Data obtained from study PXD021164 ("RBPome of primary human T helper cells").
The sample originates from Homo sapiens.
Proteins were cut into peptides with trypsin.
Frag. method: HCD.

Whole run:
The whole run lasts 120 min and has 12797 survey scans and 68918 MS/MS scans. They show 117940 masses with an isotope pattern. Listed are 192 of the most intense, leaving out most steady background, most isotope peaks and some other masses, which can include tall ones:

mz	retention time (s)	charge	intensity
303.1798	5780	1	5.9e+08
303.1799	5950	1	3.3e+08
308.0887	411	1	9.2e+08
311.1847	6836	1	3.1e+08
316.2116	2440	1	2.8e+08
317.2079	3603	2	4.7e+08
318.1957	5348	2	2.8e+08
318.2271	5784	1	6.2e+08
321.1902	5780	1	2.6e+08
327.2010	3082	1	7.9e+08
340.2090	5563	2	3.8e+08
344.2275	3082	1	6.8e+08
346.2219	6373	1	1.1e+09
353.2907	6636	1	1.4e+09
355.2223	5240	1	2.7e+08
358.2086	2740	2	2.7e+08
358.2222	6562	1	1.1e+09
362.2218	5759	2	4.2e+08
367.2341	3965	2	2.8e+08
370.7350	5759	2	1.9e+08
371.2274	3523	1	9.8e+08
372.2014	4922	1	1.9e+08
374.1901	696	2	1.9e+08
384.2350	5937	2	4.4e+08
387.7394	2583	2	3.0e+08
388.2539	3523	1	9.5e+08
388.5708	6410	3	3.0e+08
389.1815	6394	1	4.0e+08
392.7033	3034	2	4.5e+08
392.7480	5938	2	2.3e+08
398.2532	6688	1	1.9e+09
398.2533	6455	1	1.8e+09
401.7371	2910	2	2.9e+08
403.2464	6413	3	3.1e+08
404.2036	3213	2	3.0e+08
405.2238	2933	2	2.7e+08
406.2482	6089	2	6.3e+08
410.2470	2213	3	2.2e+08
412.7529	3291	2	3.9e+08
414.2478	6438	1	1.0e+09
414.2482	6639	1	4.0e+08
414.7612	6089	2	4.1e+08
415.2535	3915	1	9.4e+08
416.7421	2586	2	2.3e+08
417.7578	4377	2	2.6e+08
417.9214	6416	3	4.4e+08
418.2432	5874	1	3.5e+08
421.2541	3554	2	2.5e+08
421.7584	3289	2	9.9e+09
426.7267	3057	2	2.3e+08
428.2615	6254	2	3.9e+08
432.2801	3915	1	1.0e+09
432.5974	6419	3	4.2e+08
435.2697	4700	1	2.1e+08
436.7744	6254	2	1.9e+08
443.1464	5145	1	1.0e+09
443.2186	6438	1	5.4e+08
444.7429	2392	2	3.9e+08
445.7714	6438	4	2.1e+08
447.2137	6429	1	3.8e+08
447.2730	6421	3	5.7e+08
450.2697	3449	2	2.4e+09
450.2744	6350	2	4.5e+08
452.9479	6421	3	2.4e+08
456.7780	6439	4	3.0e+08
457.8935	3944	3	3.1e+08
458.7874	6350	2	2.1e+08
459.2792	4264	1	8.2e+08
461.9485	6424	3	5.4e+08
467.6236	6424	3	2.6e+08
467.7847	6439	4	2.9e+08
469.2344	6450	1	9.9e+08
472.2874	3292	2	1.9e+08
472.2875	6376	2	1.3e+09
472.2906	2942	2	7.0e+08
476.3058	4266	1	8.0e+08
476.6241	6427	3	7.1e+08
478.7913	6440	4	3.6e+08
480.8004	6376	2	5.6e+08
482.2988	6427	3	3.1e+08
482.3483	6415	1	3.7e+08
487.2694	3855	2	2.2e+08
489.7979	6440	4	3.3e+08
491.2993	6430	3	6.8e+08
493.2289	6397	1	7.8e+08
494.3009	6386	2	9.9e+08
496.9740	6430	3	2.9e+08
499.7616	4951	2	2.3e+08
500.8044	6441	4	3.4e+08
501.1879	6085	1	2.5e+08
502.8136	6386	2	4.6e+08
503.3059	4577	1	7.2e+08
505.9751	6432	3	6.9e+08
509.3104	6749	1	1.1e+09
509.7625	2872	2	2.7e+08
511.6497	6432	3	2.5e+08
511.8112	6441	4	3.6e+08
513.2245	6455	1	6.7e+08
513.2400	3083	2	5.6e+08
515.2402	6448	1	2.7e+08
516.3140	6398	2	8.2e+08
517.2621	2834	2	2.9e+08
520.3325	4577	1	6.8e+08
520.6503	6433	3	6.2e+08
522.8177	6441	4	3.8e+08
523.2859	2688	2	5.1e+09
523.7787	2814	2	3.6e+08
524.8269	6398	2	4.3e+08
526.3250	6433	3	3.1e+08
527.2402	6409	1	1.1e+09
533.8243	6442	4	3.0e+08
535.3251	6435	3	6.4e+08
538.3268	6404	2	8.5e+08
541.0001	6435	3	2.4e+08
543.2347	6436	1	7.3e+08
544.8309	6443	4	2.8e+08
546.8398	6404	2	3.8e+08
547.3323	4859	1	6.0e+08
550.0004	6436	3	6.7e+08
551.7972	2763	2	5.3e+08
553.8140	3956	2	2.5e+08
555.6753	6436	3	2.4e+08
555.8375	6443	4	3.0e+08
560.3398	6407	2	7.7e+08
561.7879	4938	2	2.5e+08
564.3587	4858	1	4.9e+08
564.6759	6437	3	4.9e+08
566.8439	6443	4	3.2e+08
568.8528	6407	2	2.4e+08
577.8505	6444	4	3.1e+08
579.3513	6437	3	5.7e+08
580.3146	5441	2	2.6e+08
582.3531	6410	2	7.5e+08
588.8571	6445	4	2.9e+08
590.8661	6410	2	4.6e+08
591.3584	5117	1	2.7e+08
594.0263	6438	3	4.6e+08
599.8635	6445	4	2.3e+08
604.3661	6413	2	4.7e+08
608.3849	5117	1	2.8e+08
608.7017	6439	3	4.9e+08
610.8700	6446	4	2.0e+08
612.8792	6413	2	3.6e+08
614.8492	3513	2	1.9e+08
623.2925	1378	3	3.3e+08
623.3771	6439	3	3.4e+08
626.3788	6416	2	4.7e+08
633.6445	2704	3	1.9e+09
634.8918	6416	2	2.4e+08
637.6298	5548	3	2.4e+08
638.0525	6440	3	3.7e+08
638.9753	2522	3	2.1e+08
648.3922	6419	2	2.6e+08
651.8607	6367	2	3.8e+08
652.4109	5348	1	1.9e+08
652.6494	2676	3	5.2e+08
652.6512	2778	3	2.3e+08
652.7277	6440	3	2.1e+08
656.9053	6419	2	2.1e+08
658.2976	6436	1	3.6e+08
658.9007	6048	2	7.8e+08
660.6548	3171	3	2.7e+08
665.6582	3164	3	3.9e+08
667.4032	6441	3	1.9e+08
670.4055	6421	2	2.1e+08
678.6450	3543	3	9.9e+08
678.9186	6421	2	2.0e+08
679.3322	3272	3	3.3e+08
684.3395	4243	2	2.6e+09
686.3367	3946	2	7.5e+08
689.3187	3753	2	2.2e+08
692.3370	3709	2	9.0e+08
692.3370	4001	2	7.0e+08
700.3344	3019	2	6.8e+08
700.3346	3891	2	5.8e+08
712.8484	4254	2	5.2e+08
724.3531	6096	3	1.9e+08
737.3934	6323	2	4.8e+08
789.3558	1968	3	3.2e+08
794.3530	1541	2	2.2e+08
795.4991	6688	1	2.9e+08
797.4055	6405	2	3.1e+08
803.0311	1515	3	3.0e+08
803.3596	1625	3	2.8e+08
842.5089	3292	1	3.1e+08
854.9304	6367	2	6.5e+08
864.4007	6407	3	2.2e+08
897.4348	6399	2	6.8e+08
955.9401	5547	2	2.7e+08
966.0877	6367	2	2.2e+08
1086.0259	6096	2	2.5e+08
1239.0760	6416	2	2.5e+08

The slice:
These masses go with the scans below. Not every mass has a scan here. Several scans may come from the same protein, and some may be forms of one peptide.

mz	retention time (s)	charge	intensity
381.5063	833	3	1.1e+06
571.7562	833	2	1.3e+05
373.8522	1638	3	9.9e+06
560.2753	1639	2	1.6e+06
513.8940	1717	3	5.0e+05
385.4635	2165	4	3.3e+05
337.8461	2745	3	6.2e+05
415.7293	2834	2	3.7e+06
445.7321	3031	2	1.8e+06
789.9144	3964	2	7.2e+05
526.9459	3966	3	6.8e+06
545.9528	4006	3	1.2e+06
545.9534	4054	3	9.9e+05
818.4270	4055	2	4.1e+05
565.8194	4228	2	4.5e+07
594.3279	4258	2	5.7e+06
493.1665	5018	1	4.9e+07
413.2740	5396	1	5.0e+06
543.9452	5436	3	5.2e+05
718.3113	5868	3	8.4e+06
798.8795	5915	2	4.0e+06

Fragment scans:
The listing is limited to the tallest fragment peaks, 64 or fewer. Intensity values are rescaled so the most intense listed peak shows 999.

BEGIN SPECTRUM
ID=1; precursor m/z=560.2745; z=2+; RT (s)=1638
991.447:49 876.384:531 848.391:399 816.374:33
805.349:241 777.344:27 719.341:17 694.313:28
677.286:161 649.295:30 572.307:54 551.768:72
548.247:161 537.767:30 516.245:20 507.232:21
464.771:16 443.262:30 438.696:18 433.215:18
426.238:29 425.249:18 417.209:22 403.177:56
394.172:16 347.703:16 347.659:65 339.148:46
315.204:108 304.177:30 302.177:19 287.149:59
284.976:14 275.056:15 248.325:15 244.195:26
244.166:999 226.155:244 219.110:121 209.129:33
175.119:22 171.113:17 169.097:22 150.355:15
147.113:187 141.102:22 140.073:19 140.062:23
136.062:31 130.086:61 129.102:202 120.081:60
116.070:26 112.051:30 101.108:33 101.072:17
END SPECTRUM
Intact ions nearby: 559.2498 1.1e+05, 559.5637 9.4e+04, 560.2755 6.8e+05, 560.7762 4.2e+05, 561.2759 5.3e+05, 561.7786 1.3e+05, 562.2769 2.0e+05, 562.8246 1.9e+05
Ion assignments: [(147.113, "y1"), (244.166, "y2"), (315.204, "y3"), (443.262, "y4"), (572.307, "y5"), (816.374, "y7"), (304.177, "b2"), (433.215, "b3"), (548.247, "b4"), (677.286, "b5"), (339.148, "b5++"), (805.349, "b6"), (403.177, "b6++"), (876.384, "b7"), (438.696, "b7++"), (129.102, "y1-H2O"), (130.086, "y1-NH3"), (226.155, "y2-H2O"), (425.249, "y4-H2O"), (426.238, "y4-NH3"), (287.149, "b2-NH3"), (394.172, "b6-H2O++"), (649.295, "a5"), (848.391, "a7"), (551.768, "parent-NH3++"), (141.102, "int AP-CO"), (169.097, "int AP"), (101.072, "imm(Q)"), (101.108, "imm(K)"), (120.081, "imm(F)")]
Best candidate: FREDEQAPK, probability 0.99

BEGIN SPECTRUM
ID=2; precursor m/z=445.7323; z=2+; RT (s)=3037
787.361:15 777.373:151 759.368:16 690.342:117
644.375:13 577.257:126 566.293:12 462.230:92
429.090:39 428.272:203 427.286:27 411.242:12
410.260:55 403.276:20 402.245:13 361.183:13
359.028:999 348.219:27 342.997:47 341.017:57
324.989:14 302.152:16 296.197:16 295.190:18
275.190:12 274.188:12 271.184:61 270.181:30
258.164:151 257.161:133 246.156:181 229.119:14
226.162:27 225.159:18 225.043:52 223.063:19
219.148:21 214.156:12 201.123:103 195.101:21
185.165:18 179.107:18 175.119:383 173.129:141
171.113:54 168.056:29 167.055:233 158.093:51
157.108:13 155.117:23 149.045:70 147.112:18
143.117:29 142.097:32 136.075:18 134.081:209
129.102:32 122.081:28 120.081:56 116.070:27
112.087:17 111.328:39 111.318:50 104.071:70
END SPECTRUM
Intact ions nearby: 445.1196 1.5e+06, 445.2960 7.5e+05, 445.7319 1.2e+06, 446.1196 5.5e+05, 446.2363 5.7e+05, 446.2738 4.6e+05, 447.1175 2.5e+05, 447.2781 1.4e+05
Ion assignments: [(175.119, "y1"), (246.156, "y2"), (361.183, "y3"), (462.230, "y4"), (577.257, "y5"), (690.342, "y6"), (777.373, "y7"), (201.123, "b2"), (157.108, "y1-H2O"), (158.093, "y1-NH3"), (759.368, "y7-H2O"), (296.197, "b3-H2O"), (173.129, "a2"), (112.087, "imm(R-NH3)")]
Best candidate: LSLDTDAR, probability 0.99

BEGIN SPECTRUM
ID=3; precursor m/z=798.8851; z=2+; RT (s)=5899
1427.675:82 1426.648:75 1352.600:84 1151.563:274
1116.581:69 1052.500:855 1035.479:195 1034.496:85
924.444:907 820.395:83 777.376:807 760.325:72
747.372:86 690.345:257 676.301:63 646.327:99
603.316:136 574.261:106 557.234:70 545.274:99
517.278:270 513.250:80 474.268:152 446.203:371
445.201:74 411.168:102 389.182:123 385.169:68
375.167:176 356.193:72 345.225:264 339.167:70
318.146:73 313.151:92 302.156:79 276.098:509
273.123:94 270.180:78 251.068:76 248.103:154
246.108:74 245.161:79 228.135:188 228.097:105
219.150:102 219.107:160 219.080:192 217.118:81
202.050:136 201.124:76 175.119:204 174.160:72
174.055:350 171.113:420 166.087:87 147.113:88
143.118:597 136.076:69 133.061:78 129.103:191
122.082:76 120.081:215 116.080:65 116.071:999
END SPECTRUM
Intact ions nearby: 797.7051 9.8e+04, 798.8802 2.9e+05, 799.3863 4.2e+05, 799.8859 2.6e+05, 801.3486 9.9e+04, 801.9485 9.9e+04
Ion assignments: [(175.119, "y1"), (345.225, "y3"), (474.268, "y4"), (603.316, "y5"), (690.345, "y6"), (777.376, "y7"), (924.444, "y8"), (1052.500, "y9"), (1151.563, "y10"), (1426.648, "y12"), (171.113, "b2"), (228.135, "b3"), (446.203, "b4"), (545.274, "b5"), (820.395, "b7"), (1034.496, "y9-H2O"), (1035.479, "y9-NH3"), (1352.600, "y11-NH3"), (143.118, "a2"), (517.278, "a5"), (248.103, "int GW[+31.9898]-CO"), (276.098, "int GW[+31.9898]"), (318.146, "int W[+31.9898]V"), (375.167, "int GW[+31.9898]V"), (389.182, "int LGW[+31.9898]"), (120.081, "imm(F)")]
Best candidate: GLGW[+31.9898]VQFSSEEGLR, probability 0.90

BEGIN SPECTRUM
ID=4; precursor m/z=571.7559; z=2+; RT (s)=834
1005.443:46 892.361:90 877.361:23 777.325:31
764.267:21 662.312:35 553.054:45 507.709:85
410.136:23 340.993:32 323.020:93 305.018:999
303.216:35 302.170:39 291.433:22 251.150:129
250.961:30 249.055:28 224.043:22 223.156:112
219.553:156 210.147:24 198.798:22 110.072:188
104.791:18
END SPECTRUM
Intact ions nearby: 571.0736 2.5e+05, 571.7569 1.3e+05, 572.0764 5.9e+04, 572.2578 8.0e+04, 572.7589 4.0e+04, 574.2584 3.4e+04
Ion assignments: [(303.216, "y2"), (662.312, "y5"), (777.325, "y6"), (892.361, "y7"), (1005.443, "y8"), (251.150, "b2"), (223.156, "a2"), (110.072, "imm(H)")]
Best candidate: HLDDDEDRK, probability 0.99

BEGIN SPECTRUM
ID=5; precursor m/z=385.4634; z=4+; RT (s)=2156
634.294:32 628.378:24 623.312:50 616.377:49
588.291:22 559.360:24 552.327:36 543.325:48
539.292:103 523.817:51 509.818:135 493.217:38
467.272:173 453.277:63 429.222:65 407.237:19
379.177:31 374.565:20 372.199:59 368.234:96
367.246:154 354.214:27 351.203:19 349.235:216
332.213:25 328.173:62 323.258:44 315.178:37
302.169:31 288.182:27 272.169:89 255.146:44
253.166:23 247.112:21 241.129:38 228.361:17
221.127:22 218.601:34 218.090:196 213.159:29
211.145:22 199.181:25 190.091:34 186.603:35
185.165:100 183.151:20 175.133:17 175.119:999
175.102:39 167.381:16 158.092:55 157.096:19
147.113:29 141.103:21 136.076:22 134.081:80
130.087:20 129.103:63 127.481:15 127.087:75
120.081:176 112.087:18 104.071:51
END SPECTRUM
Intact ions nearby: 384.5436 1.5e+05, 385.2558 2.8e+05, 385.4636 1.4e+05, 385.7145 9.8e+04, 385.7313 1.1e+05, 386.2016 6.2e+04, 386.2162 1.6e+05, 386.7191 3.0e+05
Ion assignments: no assignments
Best candidate: unknown

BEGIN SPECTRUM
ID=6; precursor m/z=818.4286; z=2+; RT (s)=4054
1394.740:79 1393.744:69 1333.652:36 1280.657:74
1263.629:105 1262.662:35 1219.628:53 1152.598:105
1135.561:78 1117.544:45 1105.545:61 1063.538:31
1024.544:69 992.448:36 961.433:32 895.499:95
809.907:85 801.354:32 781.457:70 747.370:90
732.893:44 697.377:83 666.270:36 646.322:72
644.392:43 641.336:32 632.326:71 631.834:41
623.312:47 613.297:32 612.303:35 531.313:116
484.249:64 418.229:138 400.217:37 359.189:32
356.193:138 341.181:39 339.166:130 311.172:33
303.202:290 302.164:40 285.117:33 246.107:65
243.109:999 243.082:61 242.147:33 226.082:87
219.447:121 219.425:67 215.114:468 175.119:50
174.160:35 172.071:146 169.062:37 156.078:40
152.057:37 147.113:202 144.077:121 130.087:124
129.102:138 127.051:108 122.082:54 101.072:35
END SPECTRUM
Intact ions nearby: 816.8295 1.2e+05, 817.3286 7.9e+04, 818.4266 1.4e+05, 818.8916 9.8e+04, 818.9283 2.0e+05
Ion assignments: [(147.113, "y1"), (303.202, "y3"), (418.229, "y4"), (531.313, "y5"), (644.392, "y6"), (781.457, "y7"), (895.499, "y8"), (1024.544, "y9"), (1152.598, "y10"), (1280.657, "y11"), (1393.744, "y12"), (697.377, "y12++"), (732.893, "y13++"), (172.071, "b1"), (243.109, "b2"), (356.193, "b3"), (484.249, "b4"), (612.303, "b5"), (992.448, "b8"), (1105.545, "b9"), (1333.652, "b11"), (129.102, "y1-H2O"), (130.087, "y1-NH3"), (400.217, "y4-H2O"), (1263.629, "y11-NH3"), (631.834, "y11-H2O++"), (632.326, "y11-NH3++"), (226.082, "b2-NH3"), (339.166, "b3-NH3"), (144.077, "a1"), (215.114, "a2"), (809.907, "parent-NH3++"), (101.072, "imm(Q)"), (1394.740, "y12 M+1")]
Best candidate: [+57.0215]-NALQQENHIIDGVK, probability 0.85

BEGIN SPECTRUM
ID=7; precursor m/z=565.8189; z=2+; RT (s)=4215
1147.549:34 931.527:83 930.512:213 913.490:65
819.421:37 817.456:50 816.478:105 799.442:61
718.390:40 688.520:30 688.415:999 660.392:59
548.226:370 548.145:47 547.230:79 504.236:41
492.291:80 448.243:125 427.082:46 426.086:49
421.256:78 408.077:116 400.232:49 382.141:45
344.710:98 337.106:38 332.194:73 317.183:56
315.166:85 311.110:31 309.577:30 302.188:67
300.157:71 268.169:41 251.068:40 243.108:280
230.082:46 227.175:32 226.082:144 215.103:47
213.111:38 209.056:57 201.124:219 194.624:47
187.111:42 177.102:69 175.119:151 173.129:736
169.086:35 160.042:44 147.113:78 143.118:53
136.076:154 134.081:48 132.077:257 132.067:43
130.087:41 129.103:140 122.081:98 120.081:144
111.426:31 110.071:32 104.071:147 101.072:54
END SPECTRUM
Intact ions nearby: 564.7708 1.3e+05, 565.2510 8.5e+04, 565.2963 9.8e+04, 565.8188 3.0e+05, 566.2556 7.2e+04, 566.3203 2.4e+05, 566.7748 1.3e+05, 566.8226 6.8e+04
Ion assignments: [(175.119, "y1"), (421.256, "y3"), (492.291, "y4"), (688.415, "y6"), (344.710, "y6++"), (816.478, "y7"), (930.512, "y8"), (201.124, "b2"), (315.166, "b3"), (799.442, "y7-NH3"), (400.232, "y7-NH3++"), (913.490, "y8-NH3"), (173.129, "a2"), (243.108, "int NQ"), (101.072, "imm(Q)"), (120.081, "imm(F)")]
Best candidate: SINQPVAFVR, probability 0.99

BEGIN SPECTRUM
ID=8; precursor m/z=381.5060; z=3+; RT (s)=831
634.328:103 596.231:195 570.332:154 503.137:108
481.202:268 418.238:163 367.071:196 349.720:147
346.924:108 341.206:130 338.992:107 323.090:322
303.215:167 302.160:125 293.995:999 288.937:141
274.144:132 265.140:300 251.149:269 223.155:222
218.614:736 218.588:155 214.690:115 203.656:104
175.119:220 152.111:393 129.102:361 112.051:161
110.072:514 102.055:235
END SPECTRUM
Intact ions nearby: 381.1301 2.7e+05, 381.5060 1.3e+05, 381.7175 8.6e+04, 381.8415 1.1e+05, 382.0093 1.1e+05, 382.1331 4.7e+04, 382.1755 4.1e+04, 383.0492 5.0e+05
Ion assignments: [(303.215, "y2"), (152.111, "y2++"), (418.238, "y3"), (274.144, "y4++"), (251.149, "b2"), (481.202, "b4"), (596.231, "b5"), (129.102, "y1-H2O"), (265.140, "y4-H2O++"), (223.155, "a2"), (102.055, "imm(E)"), (110.072, "imm(H)")]
Best candidate: HLDDDEDRK, probability 0.95

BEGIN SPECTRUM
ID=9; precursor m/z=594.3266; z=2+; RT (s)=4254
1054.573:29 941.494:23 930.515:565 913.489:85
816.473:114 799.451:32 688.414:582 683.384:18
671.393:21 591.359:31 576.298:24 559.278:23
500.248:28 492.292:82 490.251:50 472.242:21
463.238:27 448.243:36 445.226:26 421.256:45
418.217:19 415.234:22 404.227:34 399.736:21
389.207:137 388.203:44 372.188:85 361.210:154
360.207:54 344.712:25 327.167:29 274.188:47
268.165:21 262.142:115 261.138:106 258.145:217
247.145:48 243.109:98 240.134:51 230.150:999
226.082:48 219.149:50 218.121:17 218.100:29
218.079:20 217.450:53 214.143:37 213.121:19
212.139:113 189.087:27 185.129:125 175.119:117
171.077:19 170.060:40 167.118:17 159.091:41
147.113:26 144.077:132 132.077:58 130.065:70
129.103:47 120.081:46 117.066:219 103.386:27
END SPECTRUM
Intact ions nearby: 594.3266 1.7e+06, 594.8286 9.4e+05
Ion assignments: [(175.119, "y1"), (274.188, "y2"), (421.256, "y3"), (492.292, "y4"), (591.359, "y5"), (688.414, "y6"), (344.712, "y6++"), (816.473, "y7"), (930.515, "y8"), (258.145, "b2"), (372.188, "b3"), (500.248, "b4"), (404.227, "y3-NH3"), (671.393, "y6-NH3"), (799.451, "y7-NH3"), (913.489, "y8-NH3"), (240.134, "b2-H2O"), (117.066, "a1"), (230.150, "a2"), (219.149, "int FV-CO"), (243.109, "int NQ"), (247.145, "int FV"), (268.165, "int PVA"), (415.234, "int PVAF"), (120.081, "imm(F)")]
Best candidate: [+57.0215]-SINQPVAFVR, probability 0.35

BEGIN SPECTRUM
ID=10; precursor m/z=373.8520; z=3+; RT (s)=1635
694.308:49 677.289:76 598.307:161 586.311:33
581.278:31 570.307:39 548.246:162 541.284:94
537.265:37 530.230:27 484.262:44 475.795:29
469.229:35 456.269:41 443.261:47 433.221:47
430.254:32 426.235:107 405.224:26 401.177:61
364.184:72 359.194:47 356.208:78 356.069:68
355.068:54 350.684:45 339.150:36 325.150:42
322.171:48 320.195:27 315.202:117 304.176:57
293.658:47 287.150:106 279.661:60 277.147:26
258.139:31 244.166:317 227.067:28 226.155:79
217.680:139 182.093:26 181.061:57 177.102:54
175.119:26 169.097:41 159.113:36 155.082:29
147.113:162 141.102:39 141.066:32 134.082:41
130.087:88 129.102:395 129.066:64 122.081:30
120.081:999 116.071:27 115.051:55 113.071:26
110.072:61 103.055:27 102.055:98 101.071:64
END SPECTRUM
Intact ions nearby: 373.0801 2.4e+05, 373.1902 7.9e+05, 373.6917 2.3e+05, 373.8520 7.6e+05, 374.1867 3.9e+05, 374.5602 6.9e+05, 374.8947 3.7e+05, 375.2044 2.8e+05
The same neutral mass as scan 1, at another charge and at about the same time. The peaks in common include scan 1's b3, b4, b5, b5++, y1, y2, y3 and y4.
Ion assignments: [(147.113, "y1"), (244.166, "y2"), (315.202, "y3"), (443.261, "y4"), (304.176, "b2"), (433.221, "b3"), (548.246, "b4"), (677.289, "b5"), (339.150, "b5++"), (129.102, "y1-H2O"), (130.087, "y1-NH3"), (226.155, "y2-H2O"), (426.235, "y4-NH3"), (287.150, "b2-NH3"), (405.224, "a3"), (141.102, "int AP-CO"), (169.097, "int AP"), (401.177, "int RED"), (101.071, "imm(Q)"), (102.055, "imm(E)"), (120.081, "imm(F)")]
Best candidate: FREDEQAPK, probability 0.99

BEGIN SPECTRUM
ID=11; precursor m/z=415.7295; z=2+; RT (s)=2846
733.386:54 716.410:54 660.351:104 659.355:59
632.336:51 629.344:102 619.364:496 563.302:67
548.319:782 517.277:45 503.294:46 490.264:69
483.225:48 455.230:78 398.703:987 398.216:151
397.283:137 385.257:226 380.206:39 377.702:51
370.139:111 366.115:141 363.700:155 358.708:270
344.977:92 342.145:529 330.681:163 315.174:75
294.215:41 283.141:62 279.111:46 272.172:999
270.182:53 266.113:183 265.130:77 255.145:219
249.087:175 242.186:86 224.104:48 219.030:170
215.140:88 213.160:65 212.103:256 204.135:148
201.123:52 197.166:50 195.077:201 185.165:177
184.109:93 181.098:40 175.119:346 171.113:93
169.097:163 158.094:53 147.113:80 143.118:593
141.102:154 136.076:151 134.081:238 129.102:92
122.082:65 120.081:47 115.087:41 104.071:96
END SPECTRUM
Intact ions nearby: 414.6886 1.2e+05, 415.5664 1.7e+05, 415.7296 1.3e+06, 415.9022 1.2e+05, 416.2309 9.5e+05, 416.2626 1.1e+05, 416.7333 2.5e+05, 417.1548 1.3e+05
Ion assignments: [(175.119, "y1"), (272.172, "y2"), (385.257, "y3"), (548.319, "y4"), (716.410, "y6"), (358.708, "y6++"), (212.103, "b2"), (283.141, "b3"), (158.094, "y1-NH3"), (195.077, "b2-NH3"), (265.130, "b3-H2O"), (266.113, "b3-NH3"), (184.109, "a2"), (255.145, "a3"), (141.102, "int PA-CO"), (169.097, "int PA"), (136.076, "imm(Y)")]
Best candidate: NPAYIPR, probability 0.99

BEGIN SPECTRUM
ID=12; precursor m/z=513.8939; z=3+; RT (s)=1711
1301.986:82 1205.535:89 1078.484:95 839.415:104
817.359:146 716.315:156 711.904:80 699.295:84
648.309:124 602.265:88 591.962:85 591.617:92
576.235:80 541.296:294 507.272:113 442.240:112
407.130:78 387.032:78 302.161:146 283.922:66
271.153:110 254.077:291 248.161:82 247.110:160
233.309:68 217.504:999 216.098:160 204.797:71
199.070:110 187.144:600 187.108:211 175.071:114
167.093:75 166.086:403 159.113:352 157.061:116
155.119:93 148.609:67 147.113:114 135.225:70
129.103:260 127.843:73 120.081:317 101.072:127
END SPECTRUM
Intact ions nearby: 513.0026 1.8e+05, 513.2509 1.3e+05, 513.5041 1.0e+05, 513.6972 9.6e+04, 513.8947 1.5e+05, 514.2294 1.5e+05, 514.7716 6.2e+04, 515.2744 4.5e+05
Ion assignments: [(147.113, "y1"), (248.161, "y2"), (442.240, "y3"), (602.265, "y4"), (716.315, "y5"), (817.359, "y6"), (1078.484, "y8"), (247.110, "b2"), (576.235, "b5"), (129.103, "y1-H2O"), (699.295, "y5-NH3"), (101.072, "imm(Q)"), (120.081, "imm(F)")]
Best candidate: VM[+15.9949]SQNFTNC[+57.0215]H[+57.0215]TK, probability 0.90

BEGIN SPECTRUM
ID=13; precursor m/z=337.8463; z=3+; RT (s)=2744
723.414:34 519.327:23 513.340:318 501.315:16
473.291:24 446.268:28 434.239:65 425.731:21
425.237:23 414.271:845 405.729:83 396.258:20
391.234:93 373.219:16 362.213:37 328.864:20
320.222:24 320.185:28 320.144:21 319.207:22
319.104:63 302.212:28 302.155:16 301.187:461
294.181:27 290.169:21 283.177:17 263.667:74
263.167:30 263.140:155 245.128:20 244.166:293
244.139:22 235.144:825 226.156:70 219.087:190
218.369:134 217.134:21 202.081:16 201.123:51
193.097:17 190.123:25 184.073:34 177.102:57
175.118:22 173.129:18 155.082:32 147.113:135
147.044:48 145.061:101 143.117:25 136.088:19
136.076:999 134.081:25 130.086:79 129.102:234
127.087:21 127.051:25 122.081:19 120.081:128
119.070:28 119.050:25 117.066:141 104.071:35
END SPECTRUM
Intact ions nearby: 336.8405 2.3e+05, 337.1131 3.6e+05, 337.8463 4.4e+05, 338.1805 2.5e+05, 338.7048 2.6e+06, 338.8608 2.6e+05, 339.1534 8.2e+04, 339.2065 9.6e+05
Ion assignments: [(147.113, "y1"), (294.181, "y2"), (391.234, "y3"), (519.327, "y4"), (723.414, "y6"), (362.213, "y6++"), (405.729, "y7++"), (434.239, "y8++"), (145.061, "b2"), (202.081, "b3"), (129.102, "y1-H2O"), (130.086, "y1-NH3"), (501.315, "y4-H2O"), (425.237, "y8-H2O++"), (425.731, "y8-NH3++"), (127.051, "b2-H2O"), (184.073, "b3-H2O"), (117.066, "a2"), (120.081, "imm(F)")]
Best candidate: GSGSGFKPFK, probability 0.99

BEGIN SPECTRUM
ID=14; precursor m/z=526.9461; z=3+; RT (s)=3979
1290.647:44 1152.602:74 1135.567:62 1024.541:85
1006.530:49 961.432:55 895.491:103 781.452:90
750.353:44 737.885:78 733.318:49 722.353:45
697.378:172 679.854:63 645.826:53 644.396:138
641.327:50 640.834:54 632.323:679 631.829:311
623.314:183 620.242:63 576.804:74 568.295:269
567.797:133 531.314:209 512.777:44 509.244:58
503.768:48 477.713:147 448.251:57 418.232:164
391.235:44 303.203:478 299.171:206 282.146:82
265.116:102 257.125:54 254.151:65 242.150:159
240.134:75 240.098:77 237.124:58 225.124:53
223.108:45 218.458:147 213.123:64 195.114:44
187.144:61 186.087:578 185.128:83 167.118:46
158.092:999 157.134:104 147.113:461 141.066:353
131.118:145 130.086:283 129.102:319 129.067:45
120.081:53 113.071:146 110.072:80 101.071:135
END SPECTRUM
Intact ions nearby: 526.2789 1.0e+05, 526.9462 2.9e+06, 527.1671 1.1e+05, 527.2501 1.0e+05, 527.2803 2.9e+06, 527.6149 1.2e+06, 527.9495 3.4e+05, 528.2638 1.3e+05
Relative to scan 6, this peptide measures about 57.03 Da lighter. Shared peaks include that scan's y3, y4, y5, y6, y7, y9, y10 and y12++. Moved by the same mass: scan 6's b2 to 186.087, b3 to 299.171.
Ion assignments: [(147.113, "y1"), (303.203, "y3"), (418.232, "y4"), (531.314, "y5"), (644.396, "y6"), (781.452, "y7"), (391.235, "y7++"), (448.251, "y8++"), (1024.541, "y9"), (512.777, "y9++"), (1152.602, "y10"), (576.804, "y10++"), (640.834, "y11++"), (697.378, "y12++"), (186.087, "b2"), (299.171, "b3"), (129.102, "y1-H2O"), (130.086, "y1-NH3"), (1006.530, "y9-H2O"), (503.768, "y9-H2O++"), (1135.567, "y10-NH3"), (567.797, "y10-H2O++"), (568.295, "y10-NH3++"), (631.829, "y11-H2O++"), (632.323, "y11-NH3++"), (282.146, "b3-NH3"), (158.092, "a2"), (157.134, "int AL-CO"), (185.128, "int AL"), (242.150, "int LQ"), (257.125, "int QQ"), (101.071, "imm(Q)"), (110.072, "imm(H)")]
Best candidate: NALQQENHIIDGVK, probability 0.99

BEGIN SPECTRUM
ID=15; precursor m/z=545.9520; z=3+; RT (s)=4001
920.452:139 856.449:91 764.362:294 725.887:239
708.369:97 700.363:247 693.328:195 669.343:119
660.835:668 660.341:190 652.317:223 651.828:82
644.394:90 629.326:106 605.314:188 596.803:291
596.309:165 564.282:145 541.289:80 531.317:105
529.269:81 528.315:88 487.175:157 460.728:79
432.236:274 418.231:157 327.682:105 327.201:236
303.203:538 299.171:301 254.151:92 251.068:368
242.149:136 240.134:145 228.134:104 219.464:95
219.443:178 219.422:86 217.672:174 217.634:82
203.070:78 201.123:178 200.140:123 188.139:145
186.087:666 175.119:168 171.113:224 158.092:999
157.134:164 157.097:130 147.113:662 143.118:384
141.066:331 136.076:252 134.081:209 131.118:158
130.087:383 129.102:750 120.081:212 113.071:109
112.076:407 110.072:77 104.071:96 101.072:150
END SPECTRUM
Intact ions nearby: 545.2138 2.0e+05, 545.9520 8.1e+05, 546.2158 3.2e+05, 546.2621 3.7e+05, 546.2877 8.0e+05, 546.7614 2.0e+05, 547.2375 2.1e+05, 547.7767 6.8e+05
Same neutral mass as scan 6, in a different charge state. A modification may sit on another residue here, which would move the fragments between the two sites. Recurring here: scan 6's y1, y3, y4, y5 and y6.
Ion assignments: [(147.113, "y1"), (303.203, "y3"), (418.231, "y4"), (531.317, "y5"), (644.394, "y6"), (541.289, "y9++"), (605.314, "y10++"), (669.343, "y11++"), (725.887, "y12++"), (186.087, "b2"), (299.171, "b3"), (129.102, "y1-H2O"), (130.087, "y1-NH3"), (596.309, "y10-H2O++"), (596.803, "y10-NH3++"), (660.341, "y11-H2O++"), (660.835, "y11-NH3++"), (158.092, "a2"), (157.097, "int GV"), (242.149, "int LQ"), (101.072, "imm(Q)"), (110.072, "imm(H)")]
Best candidate: NALQQENH[+57.0215]IIDGVK, probability 0.60; else NALQQE[+57.0215]NHIIDGVK, probability 0.10
Positional isomers that this scan does not fully resolve.

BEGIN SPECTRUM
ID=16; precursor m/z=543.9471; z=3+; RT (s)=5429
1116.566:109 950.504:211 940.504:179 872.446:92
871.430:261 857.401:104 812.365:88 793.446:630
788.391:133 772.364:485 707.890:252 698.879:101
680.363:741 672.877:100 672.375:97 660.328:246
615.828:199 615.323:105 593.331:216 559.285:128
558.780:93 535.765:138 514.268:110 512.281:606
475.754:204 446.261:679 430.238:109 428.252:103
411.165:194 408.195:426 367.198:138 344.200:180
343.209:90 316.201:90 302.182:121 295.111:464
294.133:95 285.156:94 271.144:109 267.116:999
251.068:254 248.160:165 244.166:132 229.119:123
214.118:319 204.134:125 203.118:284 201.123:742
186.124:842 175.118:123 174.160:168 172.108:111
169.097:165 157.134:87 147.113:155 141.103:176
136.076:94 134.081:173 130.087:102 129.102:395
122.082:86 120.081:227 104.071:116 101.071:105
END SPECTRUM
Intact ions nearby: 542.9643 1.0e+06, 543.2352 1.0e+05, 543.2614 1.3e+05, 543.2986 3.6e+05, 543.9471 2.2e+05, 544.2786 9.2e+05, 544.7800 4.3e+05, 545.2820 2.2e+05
Ion assignments: [(147.113, "y1"), (244.166, "y2"), (660.328, "y6"), (772.364, "b6"), (871.430, "b7"), (129.102, "y1-H2O"), (130.087, "y1-NH3"), (101.071, "imm(Q)"), (120.081, "imm(F)")]
Best candidate: [-17.0265]-QLRFEDVVNQSSPK, probability 0.90
Probable second peptide in the scan: M[+15.9949]FLSFPTTK/2 at m/z 544.28, with y2 248.160, b2 295.111, b3 408.195, y4 446.261, y5 593.331, y6 680.363, y7 793.446

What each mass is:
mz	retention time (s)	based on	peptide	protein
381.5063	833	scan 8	HLDDDEDRK	CASC3
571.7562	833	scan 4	HLDDDEDRK	CASC3
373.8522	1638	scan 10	FREDEQAPK	CASC3
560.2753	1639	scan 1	FREDEQAPK	CASC3
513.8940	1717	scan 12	VM[+15.9949]SQNFTNC[+57.0215]H[+57.0215]TK	G3BP1
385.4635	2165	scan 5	unknown	-
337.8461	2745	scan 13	GSGSGFKPFK	SLTM
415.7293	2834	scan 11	NPAYIPR	CASC3
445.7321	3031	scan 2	LSLDTDAR	SLTM
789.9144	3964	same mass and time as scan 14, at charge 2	NALQQENHIIDGVK	SLIRP
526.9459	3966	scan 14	NALQQENHIIDGVK	SLIRP
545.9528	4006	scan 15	NALQQENH[+57.0215]IIDGVK (uncertain)	SLIRP, if the peptide is right
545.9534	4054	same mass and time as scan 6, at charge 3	[+57.0215]-NALQQENHIIDGVK	SLIRP
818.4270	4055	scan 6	[+57.0215]-NALQQENHIIDGVK	SLIRP
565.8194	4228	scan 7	SINQPVAFVR	SLIRP
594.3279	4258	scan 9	[+57.0215]-SINQPVAFVR (only a guess)	SLIRP, if the peptide is right
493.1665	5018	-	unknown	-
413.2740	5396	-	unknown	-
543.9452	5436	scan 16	[-17.0265]-QLRFEDVVNQSSPK	TIAL1
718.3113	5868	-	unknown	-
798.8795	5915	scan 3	GLGW[+31.9898]VQFSSEEGLR	SLIRP

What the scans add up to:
- Scans 1, 4, 8, 10 and 11: 3 peptides of Protein CASC3 (CASC3, O15234). These scans cover residues 169-184 and 223-231 of its 703 residues.
- Scans 2 and 13: 2 peptides of SAFB-like transcription modulator (SLTM, Q9NWH9). These scans cover residues 747-754 and 1018-1027 of its 1034 residues.
- Scans 3, 6, 7 and 14: 3 peptides of SRA stem-loop-interacting RNA-binding protein, mitochondrial (SLIRP, Q9GZT3). These scans cover residues 15-24 and 61-88 of its 109 residues. Scans 9 and 15 may belong here too.